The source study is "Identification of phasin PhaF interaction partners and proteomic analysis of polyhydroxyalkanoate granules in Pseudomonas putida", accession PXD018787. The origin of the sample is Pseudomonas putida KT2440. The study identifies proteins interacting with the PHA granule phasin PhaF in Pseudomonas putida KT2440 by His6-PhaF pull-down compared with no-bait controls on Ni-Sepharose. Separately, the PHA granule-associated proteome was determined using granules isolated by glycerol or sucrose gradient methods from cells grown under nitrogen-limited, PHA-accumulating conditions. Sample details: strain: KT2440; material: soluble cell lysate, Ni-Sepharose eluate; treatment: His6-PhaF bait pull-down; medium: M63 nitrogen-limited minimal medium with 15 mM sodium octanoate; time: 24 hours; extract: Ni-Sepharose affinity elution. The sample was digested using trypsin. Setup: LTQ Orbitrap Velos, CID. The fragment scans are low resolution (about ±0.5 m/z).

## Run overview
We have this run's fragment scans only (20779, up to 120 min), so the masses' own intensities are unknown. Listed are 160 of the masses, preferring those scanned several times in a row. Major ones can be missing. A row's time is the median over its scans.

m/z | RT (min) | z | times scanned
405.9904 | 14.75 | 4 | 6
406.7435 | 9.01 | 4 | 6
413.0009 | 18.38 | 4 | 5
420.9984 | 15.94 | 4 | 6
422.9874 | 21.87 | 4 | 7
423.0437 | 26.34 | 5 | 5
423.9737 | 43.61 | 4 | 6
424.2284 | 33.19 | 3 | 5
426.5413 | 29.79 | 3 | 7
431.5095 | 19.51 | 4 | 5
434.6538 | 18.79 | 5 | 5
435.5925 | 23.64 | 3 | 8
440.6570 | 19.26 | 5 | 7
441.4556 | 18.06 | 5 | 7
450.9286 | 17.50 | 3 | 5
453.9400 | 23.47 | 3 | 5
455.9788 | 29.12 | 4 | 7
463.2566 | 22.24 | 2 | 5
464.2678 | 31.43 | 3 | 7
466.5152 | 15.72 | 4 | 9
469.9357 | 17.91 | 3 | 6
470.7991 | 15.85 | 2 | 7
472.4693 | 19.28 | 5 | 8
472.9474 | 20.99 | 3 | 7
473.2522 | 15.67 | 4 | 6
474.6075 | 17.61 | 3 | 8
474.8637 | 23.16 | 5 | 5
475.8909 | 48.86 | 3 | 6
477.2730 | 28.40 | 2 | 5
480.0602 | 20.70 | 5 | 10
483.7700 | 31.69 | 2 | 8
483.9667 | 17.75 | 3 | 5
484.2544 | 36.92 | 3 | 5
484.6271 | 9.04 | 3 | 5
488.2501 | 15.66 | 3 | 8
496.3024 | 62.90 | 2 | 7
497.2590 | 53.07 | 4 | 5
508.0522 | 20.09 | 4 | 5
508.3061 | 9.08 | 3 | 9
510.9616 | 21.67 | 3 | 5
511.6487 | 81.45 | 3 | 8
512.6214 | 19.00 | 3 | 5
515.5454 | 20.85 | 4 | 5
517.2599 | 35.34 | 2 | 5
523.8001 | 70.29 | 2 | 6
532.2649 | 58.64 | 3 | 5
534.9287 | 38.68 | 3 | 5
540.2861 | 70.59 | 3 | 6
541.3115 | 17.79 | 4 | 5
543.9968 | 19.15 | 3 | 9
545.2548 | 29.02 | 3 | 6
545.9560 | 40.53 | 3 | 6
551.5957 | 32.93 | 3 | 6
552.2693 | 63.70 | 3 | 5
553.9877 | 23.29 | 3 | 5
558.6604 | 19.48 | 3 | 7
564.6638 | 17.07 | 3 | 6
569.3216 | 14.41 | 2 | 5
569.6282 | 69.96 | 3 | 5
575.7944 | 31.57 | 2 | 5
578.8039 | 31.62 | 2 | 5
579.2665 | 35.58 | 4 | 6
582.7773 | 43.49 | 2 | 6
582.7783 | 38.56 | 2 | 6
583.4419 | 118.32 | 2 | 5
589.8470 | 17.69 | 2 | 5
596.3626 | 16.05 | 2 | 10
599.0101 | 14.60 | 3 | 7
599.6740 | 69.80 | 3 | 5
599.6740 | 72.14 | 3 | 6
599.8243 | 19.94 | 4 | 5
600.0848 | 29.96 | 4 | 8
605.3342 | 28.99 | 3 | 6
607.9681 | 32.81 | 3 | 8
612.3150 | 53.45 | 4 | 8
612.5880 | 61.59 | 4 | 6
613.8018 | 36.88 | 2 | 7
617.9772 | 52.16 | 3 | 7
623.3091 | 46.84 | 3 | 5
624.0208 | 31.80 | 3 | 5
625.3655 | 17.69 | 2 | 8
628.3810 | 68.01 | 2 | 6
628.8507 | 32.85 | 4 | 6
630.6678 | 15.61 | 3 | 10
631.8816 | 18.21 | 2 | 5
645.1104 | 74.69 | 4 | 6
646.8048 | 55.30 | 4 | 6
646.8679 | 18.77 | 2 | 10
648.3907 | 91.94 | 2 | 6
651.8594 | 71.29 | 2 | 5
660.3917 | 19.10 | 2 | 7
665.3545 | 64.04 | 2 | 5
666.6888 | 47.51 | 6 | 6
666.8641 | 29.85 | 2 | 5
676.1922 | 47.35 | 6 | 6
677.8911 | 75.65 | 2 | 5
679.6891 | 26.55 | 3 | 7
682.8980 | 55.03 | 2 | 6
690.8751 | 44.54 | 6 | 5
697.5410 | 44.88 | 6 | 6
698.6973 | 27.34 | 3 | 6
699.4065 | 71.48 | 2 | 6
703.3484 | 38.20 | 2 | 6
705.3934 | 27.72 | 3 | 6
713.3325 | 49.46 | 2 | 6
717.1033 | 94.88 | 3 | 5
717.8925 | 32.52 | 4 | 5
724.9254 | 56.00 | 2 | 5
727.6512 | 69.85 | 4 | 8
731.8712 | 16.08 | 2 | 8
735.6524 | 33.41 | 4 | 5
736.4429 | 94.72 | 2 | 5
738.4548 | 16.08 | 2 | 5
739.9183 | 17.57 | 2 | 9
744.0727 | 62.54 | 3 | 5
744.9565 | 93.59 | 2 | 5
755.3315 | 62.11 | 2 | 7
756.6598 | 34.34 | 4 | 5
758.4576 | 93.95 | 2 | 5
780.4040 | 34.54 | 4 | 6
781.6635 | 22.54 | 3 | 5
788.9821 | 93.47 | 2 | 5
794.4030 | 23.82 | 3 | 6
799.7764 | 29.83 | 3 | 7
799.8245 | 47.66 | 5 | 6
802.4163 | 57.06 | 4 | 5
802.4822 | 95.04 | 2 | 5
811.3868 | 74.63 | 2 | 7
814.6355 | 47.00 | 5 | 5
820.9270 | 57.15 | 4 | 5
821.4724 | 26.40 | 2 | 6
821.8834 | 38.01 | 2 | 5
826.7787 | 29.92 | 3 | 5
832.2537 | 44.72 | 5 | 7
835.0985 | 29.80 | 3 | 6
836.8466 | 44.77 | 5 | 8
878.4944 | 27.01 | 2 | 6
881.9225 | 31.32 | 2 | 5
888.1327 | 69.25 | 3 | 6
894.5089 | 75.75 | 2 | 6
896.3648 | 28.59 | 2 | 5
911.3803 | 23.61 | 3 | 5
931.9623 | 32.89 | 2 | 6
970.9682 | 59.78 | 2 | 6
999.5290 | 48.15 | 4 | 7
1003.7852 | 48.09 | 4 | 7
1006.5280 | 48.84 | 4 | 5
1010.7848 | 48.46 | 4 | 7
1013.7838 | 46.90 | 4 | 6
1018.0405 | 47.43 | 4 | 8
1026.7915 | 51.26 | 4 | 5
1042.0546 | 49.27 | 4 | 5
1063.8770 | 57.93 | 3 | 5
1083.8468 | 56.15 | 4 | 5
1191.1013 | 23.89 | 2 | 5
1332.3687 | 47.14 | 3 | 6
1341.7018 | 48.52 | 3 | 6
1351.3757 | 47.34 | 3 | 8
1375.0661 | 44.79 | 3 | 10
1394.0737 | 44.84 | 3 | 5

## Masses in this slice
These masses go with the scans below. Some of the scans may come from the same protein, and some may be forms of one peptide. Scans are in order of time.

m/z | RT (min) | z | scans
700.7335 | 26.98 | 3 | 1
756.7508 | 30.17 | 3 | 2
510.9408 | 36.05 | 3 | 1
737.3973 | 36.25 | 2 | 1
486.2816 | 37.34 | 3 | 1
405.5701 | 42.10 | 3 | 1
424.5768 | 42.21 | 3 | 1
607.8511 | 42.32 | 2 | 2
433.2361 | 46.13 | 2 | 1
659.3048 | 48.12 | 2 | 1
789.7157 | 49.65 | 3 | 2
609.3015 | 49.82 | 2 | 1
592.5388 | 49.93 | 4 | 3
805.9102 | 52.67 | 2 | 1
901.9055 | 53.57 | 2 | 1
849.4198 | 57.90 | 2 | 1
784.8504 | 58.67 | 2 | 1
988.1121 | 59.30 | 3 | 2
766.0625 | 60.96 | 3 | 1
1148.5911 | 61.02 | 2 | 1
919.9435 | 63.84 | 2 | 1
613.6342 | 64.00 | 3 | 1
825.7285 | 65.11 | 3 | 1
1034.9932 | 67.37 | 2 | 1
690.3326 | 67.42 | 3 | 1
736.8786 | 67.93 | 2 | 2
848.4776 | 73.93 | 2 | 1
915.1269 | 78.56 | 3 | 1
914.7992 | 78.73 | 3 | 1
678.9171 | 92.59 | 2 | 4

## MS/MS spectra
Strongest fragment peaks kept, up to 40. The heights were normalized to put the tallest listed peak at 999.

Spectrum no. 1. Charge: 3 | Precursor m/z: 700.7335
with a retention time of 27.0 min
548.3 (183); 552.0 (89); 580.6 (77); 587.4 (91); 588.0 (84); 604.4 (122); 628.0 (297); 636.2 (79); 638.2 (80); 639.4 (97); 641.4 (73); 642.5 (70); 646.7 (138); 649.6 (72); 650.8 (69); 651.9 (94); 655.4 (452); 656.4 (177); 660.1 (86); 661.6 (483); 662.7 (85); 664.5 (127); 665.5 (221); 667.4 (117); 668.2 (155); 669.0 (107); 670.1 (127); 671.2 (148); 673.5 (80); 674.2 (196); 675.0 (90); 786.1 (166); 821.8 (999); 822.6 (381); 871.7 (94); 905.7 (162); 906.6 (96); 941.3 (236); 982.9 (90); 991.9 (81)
Ranked matches: no confident match

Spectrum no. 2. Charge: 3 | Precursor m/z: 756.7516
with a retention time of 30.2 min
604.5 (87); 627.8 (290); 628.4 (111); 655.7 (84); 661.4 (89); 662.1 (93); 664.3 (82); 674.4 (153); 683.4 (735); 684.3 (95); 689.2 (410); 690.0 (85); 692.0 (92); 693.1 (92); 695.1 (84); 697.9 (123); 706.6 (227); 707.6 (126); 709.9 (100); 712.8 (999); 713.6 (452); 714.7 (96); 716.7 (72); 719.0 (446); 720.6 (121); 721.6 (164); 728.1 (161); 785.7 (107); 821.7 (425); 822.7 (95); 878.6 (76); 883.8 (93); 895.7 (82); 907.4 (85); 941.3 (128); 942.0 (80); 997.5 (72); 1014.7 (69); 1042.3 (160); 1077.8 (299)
Ranked matches: no peptide assigned

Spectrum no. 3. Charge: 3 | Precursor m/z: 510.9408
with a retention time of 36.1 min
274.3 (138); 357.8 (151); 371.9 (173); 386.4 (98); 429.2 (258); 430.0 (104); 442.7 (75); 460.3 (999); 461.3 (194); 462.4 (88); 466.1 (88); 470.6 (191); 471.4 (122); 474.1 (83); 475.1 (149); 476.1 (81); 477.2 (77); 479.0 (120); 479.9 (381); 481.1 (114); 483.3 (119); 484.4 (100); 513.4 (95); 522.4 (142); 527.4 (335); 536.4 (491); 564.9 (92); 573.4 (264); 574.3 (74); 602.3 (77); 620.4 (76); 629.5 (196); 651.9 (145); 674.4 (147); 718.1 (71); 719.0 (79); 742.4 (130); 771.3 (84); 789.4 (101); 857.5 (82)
Ranked matches:
  KKDE(cam)ALDTLGEVR | 25%
  (cam)-KKDEALDTLGEVR | 15%
  KK(cam)DEALDTLGEVR | 10%
  K(cam)KDEALDTLGEVR | 10%
Too few site-determining ions to place the modification firmly.
Interpreted peaks for the leading candidate: y4 = 460.3, b9++ = 536.4, b8++ = 479.9, b9-H2O++ = 527.4, y5 = 573.4, b7++ = 429.2, y4 iso1 = 461.3, b6++ = 371.9, y6 = 674.4, y2 = 274.3, b6 = 742.4, y7 = 789.4, b10++ = 564.9, b7 = 857.5, b11-H2O++ = 620.4, y8-H2O++ = 442.7, y5 iso1 = 574.3

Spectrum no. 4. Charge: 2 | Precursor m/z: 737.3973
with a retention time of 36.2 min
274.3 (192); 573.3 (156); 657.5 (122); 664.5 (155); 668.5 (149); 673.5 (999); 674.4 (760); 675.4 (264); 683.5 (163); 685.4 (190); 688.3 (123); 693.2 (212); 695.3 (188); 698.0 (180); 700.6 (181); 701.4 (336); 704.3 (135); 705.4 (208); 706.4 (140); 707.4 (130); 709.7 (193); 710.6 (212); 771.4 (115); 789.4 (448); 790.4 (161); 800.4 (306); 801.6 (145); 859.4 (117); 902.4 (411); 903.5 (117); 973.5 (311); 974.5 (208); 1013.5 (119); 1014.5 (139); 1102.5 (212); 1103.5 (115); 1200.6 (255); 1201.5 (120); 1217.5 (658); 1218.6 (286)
Ranked matches:
  KKDEALDTLGEVR | 99%
Interpreted peaks: y12++ = 673.5, y6 = 674.4, y11 = 1217.5, y7 = 789.4, y8 = 902.4, y9 = 973.5, b7 = 800.4, y11 iso1 = 1218.6, y6 iso1 = 675.4, b11 = 1200.6, y10 = 1102.5, y9 iso1 = 974.5, y2 = 274.3, b6 = 685.4, y7 iso1 = 790.4, y5 = 573.3, y12-H2O++ = 664.5, b7 iso1 = 801.6, b9 = 1014.5, b11 iso1 = 1201.5, y8 iso1 = 903.5, y10 iso1 = 1103.5, y7-H2O = 771.4

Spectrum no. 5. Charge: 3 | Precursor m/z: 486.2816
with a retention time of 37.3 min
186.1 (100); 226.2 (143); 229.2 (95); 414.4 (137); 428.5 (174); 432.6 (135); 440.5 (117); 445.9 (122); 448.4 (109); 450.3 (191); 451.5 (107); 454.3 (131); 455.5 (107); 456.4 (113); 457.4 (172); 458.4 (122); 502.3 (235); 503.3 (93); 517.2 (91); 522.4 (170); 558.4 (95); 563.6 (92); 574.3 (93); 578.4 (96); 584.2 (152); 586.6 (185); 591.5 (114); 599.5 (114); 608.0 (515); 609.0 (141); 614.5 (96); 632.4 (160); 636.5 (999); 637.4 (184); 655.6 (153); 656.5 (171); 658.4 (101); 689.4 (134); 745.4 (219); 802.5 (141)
Ranked matches:
  GKVEIQLDK(cam)IEK | 25%
  GKVEIQLDKIE(cam)K | 15%
  (cam)-GKVEIQLDKIEK | 10%
  GKVEIQLD(cam)KIEK | 10%
Too few site-determining ions to place the modification firmly.
Interpreted peaks for the leading candidate: y10++ = 636.5, y8++ = 522.4, b6 = 655.6, y6 = 802.5, b4 = 414.4, y5 = 689.4, b10++ = 591.5, b2 = 186.1, y4 = 574.3

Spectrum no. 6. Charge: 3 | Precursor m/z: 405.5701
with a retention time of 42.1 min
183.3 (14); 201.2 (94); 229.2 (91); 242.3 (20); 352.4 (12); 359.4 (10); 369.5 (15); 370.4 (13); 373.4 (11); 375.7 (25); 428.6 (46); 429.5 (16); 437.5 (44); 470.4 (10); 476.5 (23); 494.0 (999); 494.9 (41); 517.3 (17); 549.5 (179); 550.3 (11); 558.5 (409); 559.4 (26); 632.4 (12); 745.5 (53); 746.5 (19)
Ranked matches:
  VEIQLDKIEK | 99%
Interpreted peaks: y8++ = 494.0, y9++ = 558.5, y9-H2O++ = 549.5, a2 = 201.2, b2 = 229.2, y6 = 745.5, y7++ = 437.5, y6 iso1 = 746.5, y5 = 632.4

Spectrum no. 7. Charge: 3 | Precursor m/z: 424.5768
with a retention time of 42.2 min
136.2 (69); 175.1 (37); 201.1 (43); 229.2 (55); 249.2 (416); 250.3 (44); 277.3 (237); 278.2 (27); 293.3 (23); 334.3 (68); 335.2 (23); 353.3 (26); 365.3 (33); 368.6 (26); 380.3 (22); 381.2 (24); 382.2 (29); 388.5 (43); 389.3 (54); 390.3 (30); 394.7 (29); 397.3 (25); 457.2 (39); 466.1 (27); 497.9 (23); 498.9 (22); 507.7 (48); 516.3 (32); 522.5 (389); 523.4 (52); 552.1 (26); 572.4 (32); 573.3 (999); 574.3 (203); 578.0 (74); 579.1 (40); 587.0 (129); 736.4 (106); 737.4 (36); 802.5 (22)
Against scan 6, the neutral mass is about 57.02 Da heavier. Shared peaks include that scan's b2. Shifted by that mass, divided by the ion's charge: scan 6's y6 to 802.5, y8++ to 522.5, y9++ to 587.0.
Ranked matches:
  VEIQLDK(cam)IEK | 80%
  VEIQLD(cam)KIEK | 5%
Too few site-determining ions to place the modification firmly.
Interpreted peaks for the leading candidate: y8++ = 522.5, y9++ = 587.0, b2 = 229.2, y3 = 389.3, a2 = 201.1, y6 = 802.5

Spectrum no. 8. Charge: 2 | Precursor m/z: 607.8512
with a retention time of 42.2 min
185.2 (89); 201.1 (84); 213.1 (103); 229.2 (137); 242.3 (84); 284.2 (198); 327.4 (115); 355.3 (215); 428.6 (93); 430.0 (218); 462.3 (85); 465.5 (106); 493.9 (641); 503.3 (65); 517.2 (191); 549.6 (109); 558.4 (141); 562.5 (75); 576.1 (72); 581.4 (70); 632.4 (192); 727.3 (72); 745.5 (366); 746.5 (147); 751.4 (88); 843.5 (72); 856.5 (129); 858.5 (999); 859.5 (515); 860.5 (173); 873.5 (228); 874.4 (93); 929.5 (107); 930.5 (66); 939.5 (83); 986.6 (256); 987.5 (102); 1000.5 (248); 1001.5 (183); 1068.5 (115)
Same neutral mass as scan 6, in a different charge state and at about the same time. Shared peaks include that scan's b2, y5, y6, y8++ and y9++.
Ranked matches:
  VEIQLDKIEK | 99%
Interpreted peaks: y8++ = 493.9, y6 = 745.5, y8 = 986.6, y7 = 873.5, y5 = 632.4, y4 = 517.2, y6 iso1 = 746.5, y9++ = 558.4, b2 = 229.2, y7-NH3 = 856.5, b9 = 1068.5, y8 iso1 = 987.5, y7 iso1 = 874.4, a2 = 201.1, b8 = 939.5, y6-H2O = 727.3

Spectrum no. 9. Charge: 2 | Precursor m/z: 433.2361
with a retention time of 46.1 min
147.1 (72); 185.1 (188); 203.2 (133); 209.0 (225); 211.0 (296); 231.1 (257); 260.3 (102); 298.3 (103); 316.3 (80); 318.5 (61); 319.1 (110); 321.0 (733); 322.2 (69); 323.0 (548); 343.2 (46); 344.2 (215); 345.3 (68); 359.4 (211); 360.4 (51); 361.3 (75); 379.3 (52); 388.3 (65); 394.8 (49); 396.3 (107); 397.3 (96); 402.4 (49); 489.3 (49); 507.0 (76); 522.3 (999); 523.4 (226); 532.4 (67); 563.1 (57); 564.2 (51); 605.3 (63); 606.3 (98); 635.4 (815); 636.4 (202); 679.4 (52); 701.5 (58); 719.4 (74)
Ranked matches:
  DDIYVLK | 99%
Interpreted peaks: y4 = 522.3, y5 = 635.4, b2 = 231.1, y4 iso1 = 523.4, b3 = 344.2, y3 = 359.4, y5 iso1 = 636.4, a2 = 203.2, y2 = 260.3, b5 = 606.3, a3 = 316.3, b6 = 719.4, y1 = 147.1, b6-H2O = 701.5, y3 iso1 = 360.4, b4-H2O = 489.3

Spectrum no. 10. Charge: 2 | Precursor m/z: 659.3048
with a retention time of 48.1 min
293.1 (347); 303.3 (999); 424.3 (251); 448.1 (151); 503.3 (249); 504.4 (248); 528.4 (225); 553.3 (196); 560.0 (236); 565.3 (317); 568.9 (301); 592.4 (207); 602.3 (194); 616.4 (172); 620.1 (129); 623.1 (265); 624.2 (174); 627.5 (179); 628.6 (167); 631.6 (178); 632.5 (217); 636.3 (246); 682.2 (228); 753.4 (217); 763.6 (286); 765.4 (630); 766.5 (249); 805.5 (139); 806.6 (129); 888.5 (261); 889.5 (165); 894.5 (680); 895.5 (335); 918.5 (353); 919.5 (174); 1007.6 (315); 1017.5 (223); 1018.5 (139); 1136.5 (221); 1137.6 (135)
Ranked matches: unidentified

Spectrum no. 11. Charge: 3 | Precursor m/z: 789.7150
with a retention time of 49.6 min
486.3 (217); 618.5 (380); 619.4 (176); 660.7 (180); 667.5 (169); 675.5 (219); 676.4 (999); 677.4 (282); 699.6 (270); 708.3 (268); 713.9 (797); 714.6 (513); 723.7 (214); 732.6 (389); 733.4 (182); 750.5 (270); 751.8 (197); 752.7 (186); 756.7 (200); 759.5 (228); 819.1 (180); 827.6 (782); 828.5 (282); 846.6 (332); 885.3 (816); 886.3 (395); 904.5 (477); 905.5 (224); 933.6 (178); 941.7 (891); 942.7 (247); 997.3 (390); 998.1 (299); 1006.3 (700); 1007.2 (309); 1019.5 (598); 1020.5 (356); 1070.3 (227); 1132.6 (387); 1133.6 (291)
Ranked matches:
  IDKELDAANHQLDEVGEEVSR | 99%
Interpreted peaks: y6 = 676.4, y17++ = 941.7, y16++ = 885.3, y19+++ = 713.9, y15++ = 827.6, y18++ = 1006.3, y9 = 1019.5, y8 = 904.5, b13++ = 732.6, y10 = 1132.6, b11++ = 618.5, y9 iso1 = 1020.5, b15++ = 846.6, y10 iso1 = 1133.6, y6 iso1 = 677.4, y12++ = 699.6, y19++ = 1070.3, y8 iso1 = 905.5, b4 = 486.3, y13++ = 756.7

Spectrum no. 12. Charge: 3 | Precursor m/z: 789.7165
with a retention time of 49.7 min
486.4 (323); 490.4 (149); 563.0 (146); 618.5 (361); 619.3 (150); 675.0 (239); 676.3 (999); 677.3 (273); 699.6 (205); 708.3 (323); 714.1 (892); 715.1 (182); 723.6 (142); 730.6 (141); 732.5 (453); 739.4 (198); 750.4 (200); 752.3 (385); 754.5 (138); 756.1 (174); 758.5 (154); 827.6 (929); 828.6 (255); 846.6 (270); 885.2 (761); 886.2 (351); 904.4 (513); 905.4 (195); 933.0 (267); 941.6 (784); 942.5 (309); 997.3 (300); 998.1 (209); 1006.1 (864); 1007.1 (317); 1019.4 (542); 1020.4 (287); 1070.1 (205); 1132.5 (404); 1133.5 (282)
Same precursor as scan 11 and at about the same time. The peaks in common include scan 11's y9, y10, y12++, y15++, y16++, y17++, y18++ and y19++.
Ranked matches:
  IDKELDAANHQLDEVGEEVSR | 99%
Interpreted peaks: y6 = 676.3, y15++ = 827.6, y18++ = 1006.1, y17++ = 941.6, y16++ = 885.2, y9 = 1019.4, y8 = 904.4, b13++ = 732.5, y10 = 1132.5, y20+++ = 752.3, b11++ = 618.5, y9 iso1 = 1020.4, y10 iso1 = 1133.5, y6 iso1 = 677.3, b15++ = 846.6, b12++ = 675.0, y12++ = 699.6, y19++ = 1070.1, y8 iso1 = 905.4, y13++ = 756.1, y4 = 490.4

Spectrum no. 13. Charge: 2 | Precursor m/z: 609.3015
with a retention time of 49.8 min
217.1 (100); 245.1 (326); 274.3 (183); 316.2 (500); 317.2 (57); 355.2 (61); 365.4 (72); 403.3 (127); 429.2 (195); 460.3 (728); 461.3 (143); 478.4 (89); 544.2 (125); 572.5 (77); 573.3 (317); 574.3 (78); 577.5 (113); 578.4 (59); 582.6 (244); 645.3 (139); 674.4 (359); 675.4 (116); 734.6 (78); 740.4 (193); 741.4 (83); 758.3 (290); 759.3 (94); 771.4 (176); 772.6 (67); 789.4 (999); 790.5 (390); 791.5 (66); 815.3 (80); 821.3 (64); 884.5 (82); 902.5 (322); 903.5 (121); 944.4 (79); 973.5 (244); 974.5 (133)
Compared with scan 4, the neutral mass is about 256.19 Da lighter. Recurring here: that scan's y2, y5, y6, y7, y8 and y9. Moved by the same mass: that scan's b6 to 429.2 (b4 here), b7 to 544.2 (b5 here), b9 to 758.3 (b7 here), b11 to 944.4 (b9 here).
Ranked matches:
  DEALDTLGEVR | 99%
Interpreted peaks: y7 = 789.4, y4 = 460.3, b3 = 316.2, y7 iso1 = 790.5, y6 = 674.4, b2 = 245.1, y8 = 902.5, y5 = 573.3, b7 = 758.3, y9 = 973.5, b4 = 429.2, b7-H2O = 740.4, y2 = 274.3, y7-H2O = 771.4, y4 iso1 = 461.3, b6 = 645.3, y9 iso1 = 974.5, y3 = 403.3, b5 = 544.2, y8 iso1 = 903.5, y6 iso1 = 675.4, a2 = 217.1, b7 iso1 = 759.3, y9-H2O++ = 478.4, b7-H2O iso1 = 741.4, y8-H2O = 884.5, b8 = 815.3, b9 = 944.4, y5 iso1 = 574.3, y7-H2O iso1 = 772.6

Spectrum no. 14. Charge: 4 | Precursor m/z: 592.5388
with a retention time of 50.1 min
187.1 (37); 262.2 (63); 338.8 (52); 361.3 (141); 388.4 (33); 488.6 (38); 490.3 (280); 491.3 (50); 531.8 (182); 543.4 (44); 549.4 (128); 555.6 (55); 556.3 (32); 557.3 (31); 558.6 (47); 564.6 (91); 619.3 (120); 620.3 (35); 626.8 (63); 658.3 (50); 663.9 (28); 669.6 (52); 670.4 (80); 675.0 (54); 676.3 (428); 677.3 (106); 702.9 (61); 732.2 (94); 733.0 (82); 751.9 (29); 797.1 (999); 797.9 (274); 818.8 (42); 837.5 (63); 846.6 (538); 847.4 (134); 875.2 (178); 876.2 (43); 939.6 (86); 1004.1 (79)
The same neutral mass as scan 12, in a different charge state and at about the same time. Recurring here: that scan's b12++, b13++, b15++, y4 and y6.
Ranked matches:
  IDKELDAANHQLDEVGEEVSR | 90%
Interpreted peaks: b14++ = 797.1, b15++ = 846.6, y6 = 676.3, y4 = 490.3, b14+++ = 531.8, b16++ = 875.2, y3 = 361.3, y5 = 619.3, y6 iso1 = 677.3, b13++ = 732.2, b15+++ = 564.6, b17++ = 939.6, b18++ = 1004.1, y2 = 262.2, b15-H2O++ = 837.5, b12++ = 675.0, y6++ = 338.8, y6-H2O = 658.3, y4 iso1 = 491.3, y5 iso1 = 620.3, y7++ = 388.4

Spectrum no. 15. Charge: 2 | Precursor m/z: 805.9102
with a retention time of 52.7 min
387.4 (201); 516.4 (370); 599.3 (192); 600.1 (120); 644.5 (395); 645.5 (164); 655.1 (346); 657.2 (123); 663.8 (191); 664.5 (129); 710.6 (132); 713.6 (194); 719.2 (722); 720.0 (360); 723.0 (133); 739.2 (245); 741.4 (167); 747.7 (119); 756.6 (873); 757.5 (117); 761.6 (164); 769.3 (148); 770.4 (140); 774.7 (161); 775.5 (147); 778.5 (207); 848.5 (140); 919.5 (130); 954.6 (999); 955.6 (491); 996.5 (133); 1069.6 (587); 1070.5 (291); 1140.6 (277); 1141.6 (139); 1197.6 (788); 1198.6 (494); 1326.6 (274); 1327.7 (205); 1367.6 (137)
Ranked matches:
  VGQEGADYFKELVR | 99%
Interpreted peaks: y7 = 954.6, y13++ = 756.6, y10 = 1197.6, y8 = 1069.6, y10 iso1 = 1198.6, y7 iso1 = 955.6, y5 = 644.5, y4 = 516.4, y8 iso1 = 1070.5, y9 = 1140.6, y11 = 1326.6, y11 iso1 = 1327.7, y3 = 387.4, y10++ = 599.3, y11++ = 663.8, y5 iso1 = 645.5, y9 iso1 = 1141.6, b7 = 657.2

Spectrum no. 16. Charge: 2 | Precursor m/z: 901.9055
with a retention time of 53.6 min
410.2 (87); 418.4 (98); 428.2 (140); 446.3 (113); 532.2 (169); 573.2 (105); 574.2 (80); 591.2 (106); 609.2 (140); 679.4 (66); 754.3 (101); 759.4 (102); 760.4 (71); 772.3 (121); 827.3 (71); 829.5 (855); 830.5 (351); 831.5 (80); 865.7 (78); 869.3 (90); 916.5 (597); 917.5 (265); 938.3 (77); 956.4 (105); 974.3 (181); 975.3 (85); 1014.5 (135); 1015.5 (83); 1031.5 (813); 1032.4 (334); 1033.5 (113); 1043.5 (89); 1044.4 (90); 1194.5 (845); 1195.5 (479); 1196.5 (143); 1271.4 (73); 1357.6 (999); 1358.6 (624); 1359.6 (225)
Ranked matches:
  SSDGVYYDSPSIDELR | 90%
Interpreted peaks: y11 = 1357.6, y7 = 829.5, y10 = 1194.5, y9 = 1031.5, y11 iso1 = 1358.6, y8 = 916.5, y10 iso1 = 1195.5, y7 iso1 = 830.5, y9 iso1 = 1032.4, y8 iso1 = 917.5, b9 = 974.3, y4 = 532.2, b6 = 609.2, b5-H2O = 428.2, y9-NH3 = 1014.5, b7 = 772.3, b5 = 446.3, b6-H2O = 591.2, b9-H2O = 956.4, b7-H2O = 754.3, b8-H2O = 869.3, b9 iso1 = 975.3, y9-NH3 iso1 = 1015.5, b12 = 1271.4, y11++ = 679.4

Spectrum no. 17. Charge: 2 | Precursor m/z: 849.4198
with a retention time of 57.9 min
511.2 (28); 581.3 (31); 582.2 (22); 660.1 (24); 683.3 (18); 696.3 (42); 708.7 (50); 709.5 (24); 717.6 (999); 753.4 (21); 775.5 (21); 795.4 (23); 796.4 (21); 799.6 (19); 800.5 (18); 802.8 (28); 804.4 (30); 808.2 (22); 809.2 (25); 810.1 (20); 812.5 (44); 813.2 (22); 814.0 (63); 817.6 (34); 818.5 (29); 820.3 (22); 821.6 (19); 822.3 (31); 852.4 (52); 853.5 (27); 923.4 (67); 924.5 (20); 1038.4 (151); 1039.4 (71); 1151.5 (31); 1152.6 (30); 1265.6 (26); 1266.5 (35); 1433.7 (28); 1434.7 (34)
Ranked matches:
  TYPANIDAGVDSFSLK | 99%
Interpreted peaks: y14++ = 717.6, y10 = 1038.4, y10 iso1 = 1039.4, y9 = 923.4, y8 = 852.4, y6 = 696.3, y11 = 1151.5, y5 = 581.3, y14 = 1433.7, y8 iso1 = 853.5, y12 = 1265.6, y7 = 795.4, y9 iso1 = 924.5

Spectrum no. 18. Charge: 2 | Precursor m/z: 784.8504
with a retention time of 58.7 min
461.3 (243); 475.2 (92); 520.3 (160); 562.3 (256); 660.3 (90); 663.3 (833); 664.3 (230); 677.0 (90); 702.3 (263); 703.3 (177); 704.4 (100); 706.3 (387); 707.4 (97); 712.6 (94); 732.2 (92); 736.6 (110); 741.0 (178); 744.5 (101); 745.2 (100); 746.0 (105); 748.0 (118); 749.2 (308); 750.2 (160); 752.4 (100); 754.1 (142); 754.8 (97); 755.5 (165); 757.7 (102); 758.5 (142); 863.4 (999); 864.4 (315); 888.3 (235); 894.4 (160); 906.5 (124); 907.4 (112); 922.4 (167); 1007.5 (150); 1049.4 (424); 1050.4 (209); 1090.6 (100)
Ranked matches:
  ADFDAWSITTGGDGR | 90%
Interpreted peaks: y9 = 863.4, y7 = 663.3, y10 = 1049.4, b6 = 706.3, y9 iso1 = 864.4, y14++ = 749.2, y6 = 562.3, y5 = 461.3, b8-H2O = 888.3, y7 iso1 = 664.3, y10 iso1 = 1050.4, b5 = 520.3, b9 = 1007.5, b8 = 906.5, b10-H2O = 1090.6, b6 iso1 = 707.4

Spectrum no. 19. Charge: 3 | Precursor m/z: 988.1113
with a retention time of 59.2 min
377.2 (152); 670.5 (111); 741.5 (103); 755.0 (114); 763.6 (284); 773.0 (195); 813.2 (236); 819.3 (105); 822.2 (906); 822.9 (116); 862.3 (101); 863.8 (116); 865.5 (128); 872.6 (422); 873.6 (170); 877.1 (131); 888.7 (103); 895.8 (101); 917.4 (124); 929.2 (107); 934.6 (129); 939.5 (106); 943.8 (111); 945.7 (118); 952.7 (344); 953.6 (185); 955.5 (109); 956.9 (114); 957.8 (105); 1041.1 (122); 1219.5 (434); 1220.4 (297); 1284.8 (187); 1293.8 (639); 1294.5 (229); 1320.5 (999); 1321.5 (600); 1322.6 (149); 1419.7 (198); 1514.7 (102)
Ranked matches:
  TC(cam)DIKDPAQNITWVTPEGAGGPNYPNM(ox) | 60%
Interpreted peaks: y13 = 1320.5, b14++ = 822.2, y24++ or b24++ = 1293.8, y13 iso1 = 1321.5, y12 = 1219.5, b15++ = 872.6, y12 iso1 = 1220.4, b13-H2O++ = 763.6, y14 = 1419.7, b24-H2O++ or y24-H2O++ = 1284.8, y3 or b3 = 377.2, y8 = 865.5

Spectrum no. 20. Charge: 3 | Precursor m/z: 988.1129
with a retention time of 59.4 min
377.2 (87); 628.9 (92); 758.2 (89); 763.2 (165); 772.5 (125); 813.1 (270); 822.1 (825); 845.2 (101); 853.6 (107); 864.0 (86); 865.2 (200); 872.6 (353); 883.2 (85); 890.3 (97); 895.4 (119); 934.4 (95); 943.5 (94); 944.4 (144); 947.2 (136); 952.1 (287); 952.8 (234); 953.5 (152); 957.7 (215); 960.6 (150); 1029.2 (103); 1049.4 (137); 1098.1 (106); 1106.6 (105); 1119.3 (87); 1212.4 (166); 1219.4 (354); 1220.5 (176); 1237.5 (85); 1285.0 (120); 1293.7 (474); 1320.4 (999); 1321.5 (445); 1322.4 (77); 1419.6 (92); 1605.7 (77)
Ranked matches:
  TC(cam)DIKDPAQNITWVTPEGAGGPNYPNM(ox) | 85%
Interpreted peaks: y13 = 1320.4, b14++ = 822.1, y24++ or b24++ = 1293.7, y13 iso1 = 1321.5, y12 = 1219.4, b15++ = 872.6, b14-H2O++ or b7-NH3 = 813.1, y8 = 865.2, y12 iso1 = 1220.5, b23++ = 1212.4, b13-H2O++ = 763.2, b19++ = 1049.4, b13++ = 772.5, b21++ = 1106.6, b9 = 1029.2, b11++ = 628.9, y14 = 1419.6, y3 or b3 = 377.2, b8-H2O = 883.2, y23++ = 1237.5, y15 = 1605.7

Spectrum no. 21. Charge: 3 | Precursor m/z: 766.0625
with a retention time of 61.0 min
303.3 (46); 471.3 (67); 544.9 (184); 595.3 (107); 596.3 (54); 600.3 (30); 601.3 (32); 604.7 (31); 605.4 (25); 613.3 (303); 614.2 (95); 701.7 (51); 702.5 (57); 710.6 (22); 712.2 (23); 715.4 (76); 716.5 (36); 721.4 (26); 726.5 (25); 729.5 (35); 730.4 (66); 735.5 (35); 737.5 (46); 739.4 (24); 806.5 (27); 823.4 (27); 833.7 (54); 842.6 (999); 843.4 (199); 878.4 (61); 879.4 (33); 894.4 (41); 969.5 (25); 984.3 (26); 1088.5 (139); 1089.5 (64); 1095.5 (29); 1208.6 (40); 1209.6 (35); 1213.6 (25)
Ranked matches:
  LTDPSVPIASNLPLYDEPAQR | 99%
Interpreted peaks: y15++ = 842.6, b6 = 613.3, y9++ = 544.9, y9 = 1088.5, b6-H2O = 595.3, b6 iso1 = 614.2, y6 = 715.4, y4 = 471.3, y9 iso1 = 1089.5, y7 = 878.4, b6-H2O iso1 = 596.3, y2 = 303.3, y13++ = 737.5, b9 = 894.4, b12 = 1208.6, y6 iso1 = 716.5, b12 iso1 = 1209.6, y7 iso1 = 879.4, y10++ = 601.3, b12++ = 604.7, y5 = 600.3, b11 = 1095.5, b8 = 823.4

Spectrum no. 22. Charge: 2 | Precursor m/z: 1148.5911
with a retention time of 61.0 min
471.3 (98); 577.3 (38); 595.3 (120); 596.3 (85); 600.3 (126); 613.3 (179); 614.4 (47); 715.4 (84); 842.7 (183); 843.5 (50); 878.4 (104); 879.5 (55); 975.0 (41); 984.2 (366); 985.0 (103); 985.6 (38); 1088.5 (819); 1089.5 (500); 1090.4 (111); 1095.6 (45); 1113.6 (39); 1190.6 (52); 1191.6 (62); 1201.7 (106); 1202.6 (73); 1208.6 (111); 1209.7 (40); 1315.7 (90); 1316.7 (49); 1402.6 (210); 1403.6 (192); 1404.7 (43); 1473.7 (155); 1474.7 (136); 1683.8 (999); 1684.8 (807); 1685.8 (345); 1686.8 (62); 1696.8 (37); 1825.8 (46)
Same neutral mass as scan 21, at another charge and at about the same time. The peaks in common include that scan's b11, b12, y4, y5, y6, y7, y9 and y15++.
Ranked matches:
  LTDPSVPIASNLPLYDEPAQR | 99%
Interpreted peaks: y15 = 1683.8, y9 = 1088.5, y15 iso1 = 1684.8, y9 iso1 = 1089.5, y18++ = 984.2, y12 = 1402.6, y12 iso1 = 1403.6, y15++ = 842.7, b6 = 613.3, y13 = 1473.7, y13 iso1 = 1474.7, y5 = 600.3, b6-H2O = 595.3, b12 = 1208.6, y10 = 1201.7, y7 = 878.4, y4 = 471.3, y11 = 1315.7, y6 = 715.4, y10 iso1 = 1202.6, b12-NH3 = 1191.6, y7 iso1 = 879.5, b12-H2O = 1190.6, y11 iso1 = 1316.7, b6 iso1 = 614.4, b17 = 1825.8, b11 = 1095.6, y18-H2O++ = 975.0, b12 iso1 = 1209.7, b16 = 1696.8

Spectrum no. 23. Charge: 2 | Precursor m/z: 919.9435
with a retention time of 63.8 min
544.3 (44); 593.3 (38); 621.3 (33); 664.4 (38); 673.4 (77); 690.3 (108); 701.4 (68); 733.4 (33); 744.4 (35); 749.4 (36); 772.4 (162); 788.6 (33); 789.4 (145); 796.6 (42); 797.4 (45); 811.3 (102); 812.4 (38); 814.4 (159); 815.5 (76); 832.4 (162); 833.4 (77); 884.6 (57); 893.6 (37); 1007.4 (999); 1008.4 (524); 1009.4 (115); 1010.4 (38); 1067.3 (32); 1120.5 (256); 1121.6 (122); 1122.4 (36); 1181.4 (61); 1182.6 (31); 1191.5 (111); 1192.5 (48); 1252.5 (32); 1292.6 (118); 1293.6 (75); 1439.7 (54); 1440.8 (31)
Ranked matches:
  VGDQFTALPVFATDDSR | 99%
Interpreted peaks: y9 = 1007.4, y9 iso1 = 1008.4, y10 = 1120.5, b8 = 832.4, b8-H2O = 814.4, y10 iso1 = 1121.6, y12 = 1292.6, y11 = 1191.5, y7 = 811.3, b8 iso1 = 833.4, y12 iso1 = 1293.6, b7-H2O = 701.4, y13 = 1439.7, y11 iso1 = 1192.5, y5 = 593.3, y7 iso1 = 812.4, y6 = 664.4, y13 iso1 = 1440.8

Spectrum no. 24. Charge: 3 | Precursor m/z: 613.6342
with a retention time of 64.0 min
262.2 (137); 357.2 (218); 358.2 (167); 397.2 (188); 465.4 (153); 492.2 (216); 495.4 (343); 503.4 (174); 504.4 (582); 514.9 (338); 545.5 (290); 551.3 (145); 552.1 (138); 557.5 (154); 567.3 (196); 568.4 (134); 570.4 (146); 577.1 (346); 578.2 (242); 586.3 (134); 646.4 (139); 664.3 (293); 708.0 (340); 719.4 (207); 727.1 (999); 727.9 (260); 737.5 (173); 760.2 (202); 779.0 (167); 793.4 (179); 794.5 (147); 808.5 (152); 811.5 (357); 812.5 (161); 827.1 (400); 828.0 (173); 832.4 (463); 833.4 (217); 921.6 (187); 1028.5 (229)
Same neutral mass as scan 23, in a different charge state and at about the same time. The peaks in common include that scan's b8, y6 and y7.
Ranked matches:
  VGDQFTALPVFATDDSR | 90%
Interpreted peaks: y9++ = 504.4, b8 = 832.4, y7 = 811.5, y9-H2O++ = 495.4, b10++ = 514.9, y6 = 664.3, b10 = 1028.5, b8 iso1 = 833.4, y4 = 492.2, b7 = 719.4, y7-H2O = 793.4, y7 iso1 = 812.5, b9++ = 465.4, y2 = 262.2

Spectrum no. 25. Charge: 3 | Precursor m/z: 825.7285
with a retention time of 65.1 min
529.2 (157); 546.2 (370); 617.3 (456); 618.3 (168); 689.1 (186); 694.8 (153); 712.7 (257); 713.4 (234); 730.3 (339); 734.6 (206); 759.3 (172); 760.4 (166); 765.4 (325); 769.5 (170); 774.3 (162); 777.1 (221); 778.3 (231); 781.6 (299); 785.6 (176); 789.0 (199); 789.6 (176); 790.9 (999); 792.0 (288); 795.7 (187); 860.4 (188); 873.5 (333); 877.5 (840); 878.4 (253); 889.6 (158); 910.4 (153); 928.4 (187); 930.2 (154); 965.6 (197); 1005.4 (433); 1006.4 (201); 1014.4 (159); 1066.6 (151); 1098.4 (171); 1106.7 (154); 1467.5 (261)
Ranked matches:
  VTGDGDYGYGIDGGGTIFLANSVAR | 90%
Interpreted peaks: b17-H2O++ = 790.9, y8 = 877.5, y6 = 617.3, y5 = 546.2, y7 = 730.3, b18++ = 873.5, b8 or y16-H2O++ = 765.4, y8 iso1 = 878.4, y7-NH3 = 713.4, b20++ = 965.6, y8-NH3 = 860.4, b9 = 928.4, b11 = 1098.4, y6 iso1 = 618.3, y16++ = 774.3, b23-H2O++ = 1106.7, b19++ = 930.2, b9-H2O = 910.4

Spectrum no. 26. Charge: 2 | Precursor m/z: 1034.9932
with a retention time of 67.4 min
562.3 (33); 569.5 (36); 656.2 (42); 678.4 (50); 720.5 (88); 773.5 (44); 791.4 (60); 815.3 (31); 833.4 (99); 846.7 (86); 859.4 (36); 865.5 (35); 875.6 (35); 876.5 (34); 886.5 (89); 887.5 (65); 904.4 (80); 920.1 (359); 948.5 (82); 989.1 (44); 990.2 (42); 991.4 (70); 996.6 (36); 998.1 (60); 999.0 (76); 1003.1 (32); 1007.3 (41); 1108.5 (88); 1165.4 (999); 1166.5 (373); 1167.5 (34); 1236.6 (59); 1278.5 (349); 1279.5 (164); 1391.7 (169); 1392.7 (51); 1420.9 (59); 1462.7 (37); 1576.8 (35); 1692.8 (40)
Ranked matches:
  MVFN(deam)GGALIGC(cam)DLGTMNVAK | 95%
Interpreted peaks: y11 = 1165.4, y11 iso1 = 1166.5, y18++ = 920.1, y12 = 1278.5, y13 = 1391.7, y12 iso1 = 1279.5, y8 = 833.4, b9-H2O = 886.5, y10 = 1108.5, y7 = 720.5, y17++ = 846.7, y9 = 948.5, b9 = 904.4, b8 = 791.4, b12 = 1236.6, y13 iso1 = 1392.7, b7 = 678.4, b8-H2O = 773.5, y14 = 1462.7, y16 = 1576.8, y5 = 562.3

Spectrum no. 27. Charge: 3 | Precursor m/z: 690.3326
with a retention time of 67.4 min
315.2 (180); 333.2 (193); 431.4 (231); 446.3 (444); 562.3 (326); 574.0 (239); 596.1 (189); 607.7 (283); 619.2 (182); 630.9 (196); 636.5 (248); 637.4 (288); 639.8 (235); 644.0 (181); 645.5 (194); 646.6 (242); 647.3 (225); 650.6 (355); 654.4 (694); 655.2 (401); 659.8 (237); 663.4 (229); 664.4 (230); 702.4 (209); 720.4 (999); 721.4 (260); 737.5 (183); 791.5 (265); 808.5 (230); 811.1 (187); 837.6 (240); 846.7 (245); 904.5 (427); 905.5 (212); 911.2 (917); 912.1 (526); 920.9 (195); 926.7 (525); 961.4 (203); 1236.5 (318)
The same neutral mass as scan 26, in a different charge state and at about the same time. The peaks in common include scan 26's b8, b9, b12, y5, y7 and y17++.
Ranked matches:
  MVFN(deam)GGALIGC(cam)DLGTMNVAK | 90%
Interpreted peaks: y7 = 720.4, y18-H2O++ = 911.2, b18++ = 926.7, b9 = 904.5, y5 = 562.3, b12 = 1236.5, b8 = 791.5, y7 iso1 = 721.4, y17++ = 846.7, y17-H2O++ = 837.6, y12++ = 639.8, y4 = 431.4, y6 = 663.4, b9 iso1 = 905.5, y7-H2O = 702.4, y12-H2O++ = 630.9, b16-H2O++ = 811.1, b12++ = 619.2

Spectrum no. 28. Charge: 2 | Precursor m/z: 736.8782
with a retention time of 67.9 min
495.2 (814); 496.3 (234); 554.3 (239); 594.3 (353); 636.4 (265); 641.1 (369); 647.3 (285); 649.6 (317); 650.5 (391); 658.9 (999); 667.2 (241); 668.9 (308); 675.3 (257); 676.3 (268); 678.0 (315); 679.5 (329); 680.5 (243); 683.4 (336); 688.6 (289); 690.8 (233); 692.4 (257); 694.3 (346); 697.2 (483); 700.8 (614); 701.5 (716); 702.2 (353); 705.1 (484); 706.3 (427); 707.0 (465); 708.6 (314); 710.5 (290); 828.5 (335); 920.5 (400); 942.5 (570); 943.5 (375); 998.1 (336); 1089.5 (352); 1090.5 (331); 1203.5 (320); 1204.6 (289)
Ranked matches:
  GVLNFNSFVGGFSK | 99%
Interpreted peaks: y12++ = 658.9, y5 = 495.2, y9 = 942.5, y9 iso1 = 943.5, y6 = 594.3, y10 = 1089.5, y8 = 828.5, y11 = 1203.5, y13++ = 708.6, y11 iso1 = 1204.6, y5 iso1 = 496.3

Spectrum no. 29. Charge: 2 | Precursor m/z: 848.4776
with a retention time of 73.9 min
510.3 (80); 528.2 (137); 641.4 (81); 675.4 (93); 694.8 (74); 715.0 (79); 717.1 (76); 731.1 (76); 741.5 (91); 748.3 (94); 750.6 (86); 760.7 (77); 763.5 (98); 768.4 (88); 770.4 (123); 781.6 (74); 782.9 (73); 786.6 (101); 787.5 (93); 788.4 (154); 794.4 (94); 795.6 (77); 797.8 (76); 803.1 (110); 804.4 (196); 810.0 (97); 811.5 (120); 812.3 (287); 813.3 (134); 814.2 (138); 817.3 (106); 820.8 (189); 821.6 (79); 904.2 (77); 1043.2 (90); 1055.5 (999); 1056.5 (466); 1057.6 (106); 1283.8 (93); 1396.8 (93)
Ranked matches:
  EAVIDLPIGLAEQLSK | 90%
Interpreted peaks: y10 = 1055.5, y10 iso1 = 1056.5, y7 = 788.4, b5 = 528.2, y7-H2O = 770.4, y12 = 1283.8, y6 = 675.4, y13 = 1396.8, b6 = 641.4, b5-H2O = 510.3

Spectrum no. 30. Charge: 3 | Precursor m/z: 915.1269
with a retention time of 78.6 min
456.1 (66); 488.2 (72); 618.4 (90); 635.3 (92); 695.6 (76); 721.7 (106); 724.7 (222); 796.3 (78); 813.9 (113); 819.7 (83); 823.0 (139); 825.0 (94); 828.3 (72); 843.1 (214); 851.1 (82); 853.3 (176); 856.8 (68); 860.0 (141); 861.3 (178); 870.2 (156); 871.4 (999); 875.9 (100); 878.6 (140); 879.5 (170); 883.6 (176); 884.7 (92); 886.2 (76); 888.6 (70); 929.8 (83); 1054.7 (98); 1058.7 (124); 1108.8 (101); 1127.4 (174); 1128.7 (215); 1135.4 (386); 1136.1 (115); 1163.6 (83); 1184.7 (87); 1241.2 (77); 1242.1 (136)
Ranked matches:
  DSTGLPN(deam)QLPAVMLAADNNANFLISR | 45%
  DSTGLPNQ(deam)LPAVMLAADNNANFLISR | 20%
Too few site-determining ions to place the modification firmly.
Interpreted peaks for the leading candidate: y21++ = 1135.4, b22++ = 1128.7, b24++ = 1242.1, y15++ = 825.0, y5 = 635.3, y10 = 1163.6, b8-H2O = 796.3, y4 = 488.2, b5-H2O = 456.1

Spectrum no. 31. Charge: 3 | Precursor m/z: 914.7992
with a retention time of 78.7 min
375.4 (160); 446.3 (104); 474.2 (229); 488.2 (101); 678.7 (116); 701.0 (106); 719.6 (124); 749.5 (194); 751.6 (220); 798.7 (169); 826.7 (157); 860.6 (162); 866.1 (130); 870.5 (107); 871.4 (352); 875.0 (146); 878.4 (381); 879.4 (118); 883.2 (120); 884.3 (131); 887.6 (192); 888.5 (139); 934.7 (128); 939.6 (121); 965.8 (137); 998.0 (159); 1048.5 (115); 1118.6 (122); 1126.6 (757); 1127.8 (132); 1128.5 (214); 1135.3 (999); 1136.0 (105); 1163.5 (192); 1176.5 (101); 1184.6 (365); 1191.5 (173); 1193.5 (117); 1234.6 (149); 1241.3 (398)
Ranked matches:
  DSTGLPNQLPAVMLAADNNANFLISR | 90%
Interpreted peaks: y21++ = 1135.3, b24++ = 1241.3, b23++ = 1184.6, b5 = 474.2, b22++ = 1128.5, y6 = 749.5, y10 = 1163.5, y22++ = 1191.5, y16++ = 860.6, y3 or y6++ = 375.4, y11 = 1234.6, y18++ = 965.8, y8 = 934.7, b14++ = 719.6, b12 = 1193.5, y9 = 1048.5, y13-H2O++ = 701.0, y4 = 488.2

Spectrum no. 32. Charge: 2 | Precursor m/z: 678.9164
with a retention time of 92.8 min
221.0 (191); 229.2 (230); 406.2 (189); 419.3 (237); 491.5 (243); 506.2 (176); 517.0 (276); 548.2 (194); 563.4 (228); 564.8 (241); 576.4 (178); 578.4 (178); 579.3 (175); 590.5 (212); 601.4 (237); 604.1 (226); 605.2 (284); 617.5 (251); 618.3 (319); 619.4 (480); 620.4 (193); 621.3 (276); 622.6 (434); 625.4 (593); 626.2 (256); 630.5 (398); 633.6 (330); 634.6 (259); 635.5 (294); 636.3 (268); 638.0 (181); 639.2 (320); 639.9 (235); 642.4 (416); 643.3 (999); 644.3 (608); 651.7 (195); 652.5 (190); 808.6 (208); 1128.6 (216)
Ranked matches: no reliable match

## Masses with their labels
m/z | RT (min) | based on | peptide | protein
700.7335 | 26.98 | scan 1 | unknown | -
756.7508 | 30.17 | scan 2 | unknown | -
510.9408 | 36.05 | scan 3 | KKDE(cam)ALDTLGEVR (only a guess) | Poly granule-associated protein (Q88D20), if the peptide is right
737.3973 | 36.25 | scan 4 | KKDEALDTLGEVR | Poly granule-associated protein (Q88D20)
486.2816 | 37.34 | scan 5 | GKVEIQLDK(cam)IEK (only a guess) | Poly granule-associated protein (Q88D20), if the peptide is right
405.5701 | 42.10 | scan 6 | VEIQLDKIEK | Poly granule-associated protein (Q88D20)
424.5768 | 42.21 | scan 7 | VEIQLDK(cam)IEK (site uncertain) | Poly granule-associated protein (Q88D20)
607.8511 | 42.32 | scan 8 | VEIQLDKIEK | Poly granule-associated protein (Q88D20)
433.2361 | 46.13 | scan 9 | DDIYVLK | Electron transfer flavoprotein-ubiquinone oxidoreductase (Q88F95)
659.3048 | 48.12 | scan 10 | unknown | -
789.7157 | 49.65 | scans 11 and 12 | IDKELDAANHQLDEVGEEVSR | Poly granule-associated protein (Q88D20)
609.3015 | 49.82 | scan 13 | DEALDTLGEVR | Poly granule-associated protein (Q88D20)
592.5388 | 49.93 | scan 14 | IDKELDAANHQLDEVGEEVSR | Poly granule-associated protein (Q88D20)
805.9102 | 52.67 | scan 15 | VGQEGADYFKELVR | Poly granule-associated protein (Q88D20)
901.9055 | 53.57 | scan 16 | SSDGVYYDSPSIDELR | oprD
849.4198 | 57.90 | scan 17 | TYPANIDAGVDSFSLK | Protein OrfX2/OrfX3/P47 domain-containing protein (Q88LC9)
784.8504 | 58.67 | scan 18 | ADFDAWSITTGGDGR | Protein OrfX2/OrfX3/P47 domain-containing protein (Q88LC9)
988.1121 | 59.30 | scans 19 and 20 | TC(cam)DIKDPAQNITWVTPEGAGGPNYPNM(ox) | Electron transfer flavoprotein-ubiquinone oxidoreductase (Q88F95)
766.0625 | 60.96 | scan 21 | LTDPSVPIASNLPLYDEPAQR | Electron transfer flavoprotein-ubiquinone oxidoreductase (Q88F95)
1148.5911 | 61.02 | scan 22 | LTDPSVPIASNLPLYDEPAQR | Electron transfer flavoprotein-ubiquinone oxidoreductase (Q88F95)
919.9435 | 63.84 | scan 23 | VGDQFTALPVFATDDSR | oprD
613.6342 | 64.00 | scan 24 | VGDQFTALPVFATDDSR | oprD
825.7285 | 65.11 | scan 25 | VTGDGDYGYGIDGGGTIFLANSVAR | oprD
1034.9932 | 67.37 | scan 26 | MVFN(deam)GGALIGC(cam)DLGTMNVAK | Electron transfer flavoprotein-ubiquinone oxidoreductase (Q88F95)
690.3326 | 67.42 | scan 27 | MVFN(deam)GGALIGC(cam)DLGTMNVAK | Electron transfer flavoprotein-ubiquinone oxidoreductase (Q88F95)
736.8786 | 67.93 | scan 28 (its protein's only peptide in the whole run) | GVLNFNSFVGGFSK | amtB (rests on one peptide)
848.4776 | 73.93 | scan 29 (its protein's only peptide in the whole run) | EAVIDLPIGLAEQLSK | Efflux membrane fusion protein, RND family (Q88CK6) (rests on one peptide)
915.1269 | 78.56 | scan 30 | DSTGLPN(deam)QLPAVMLAADNNANFLISR (only a guess) | Protein OrfX2/OrfX3/P47 domain-containing protein (Q88LC9), if the peptide is right
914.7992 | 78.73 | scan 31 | DSTGLPNQLPAVMLAADNNANFLISR | Protein OrfX2/OrfX3/P47 domain-containing protein (Q88LC9)
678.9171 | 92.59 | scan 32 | unknown | -

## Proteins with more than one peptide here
- Scans 4, 6, 7, 8, 11, 12, 13, 14 and 15: 5 peptides of Poly granule-associated protein (PP_5008, Q88D20). These scans cover residues 8-20, 37-50, 63-83 and 88-97 of its 139 residues. Scans 3 and 5 may belong here too.
- Scans 9, 20, 21, 22, 26 and 27: 4 peptides of Electron transfer flavoprotein-ubiquinone oxidoreductase (PP_4203, Q88F95). These scans cover residues 90-96, 326-345, 483-503 and 534-560 of its 560 residues. Scan 19 may belong here too.
- Scans 16, 23, 24 and 25: 3 peptides of Basic-amino-acid specific porin OprD (oprD, Q88NK1). These scans cover residues 137-153, 293-317 and 396-411 of its 421 residues.
- Scans 17, 18 and 31: 3 peptides of Protein OrfX2/OrfX3/P47 domain-containing protein (PP_2006, Q88LC9). These scans cover residues 91-121 and 276-301 of its 547 residues. Scan 30 may belong here too.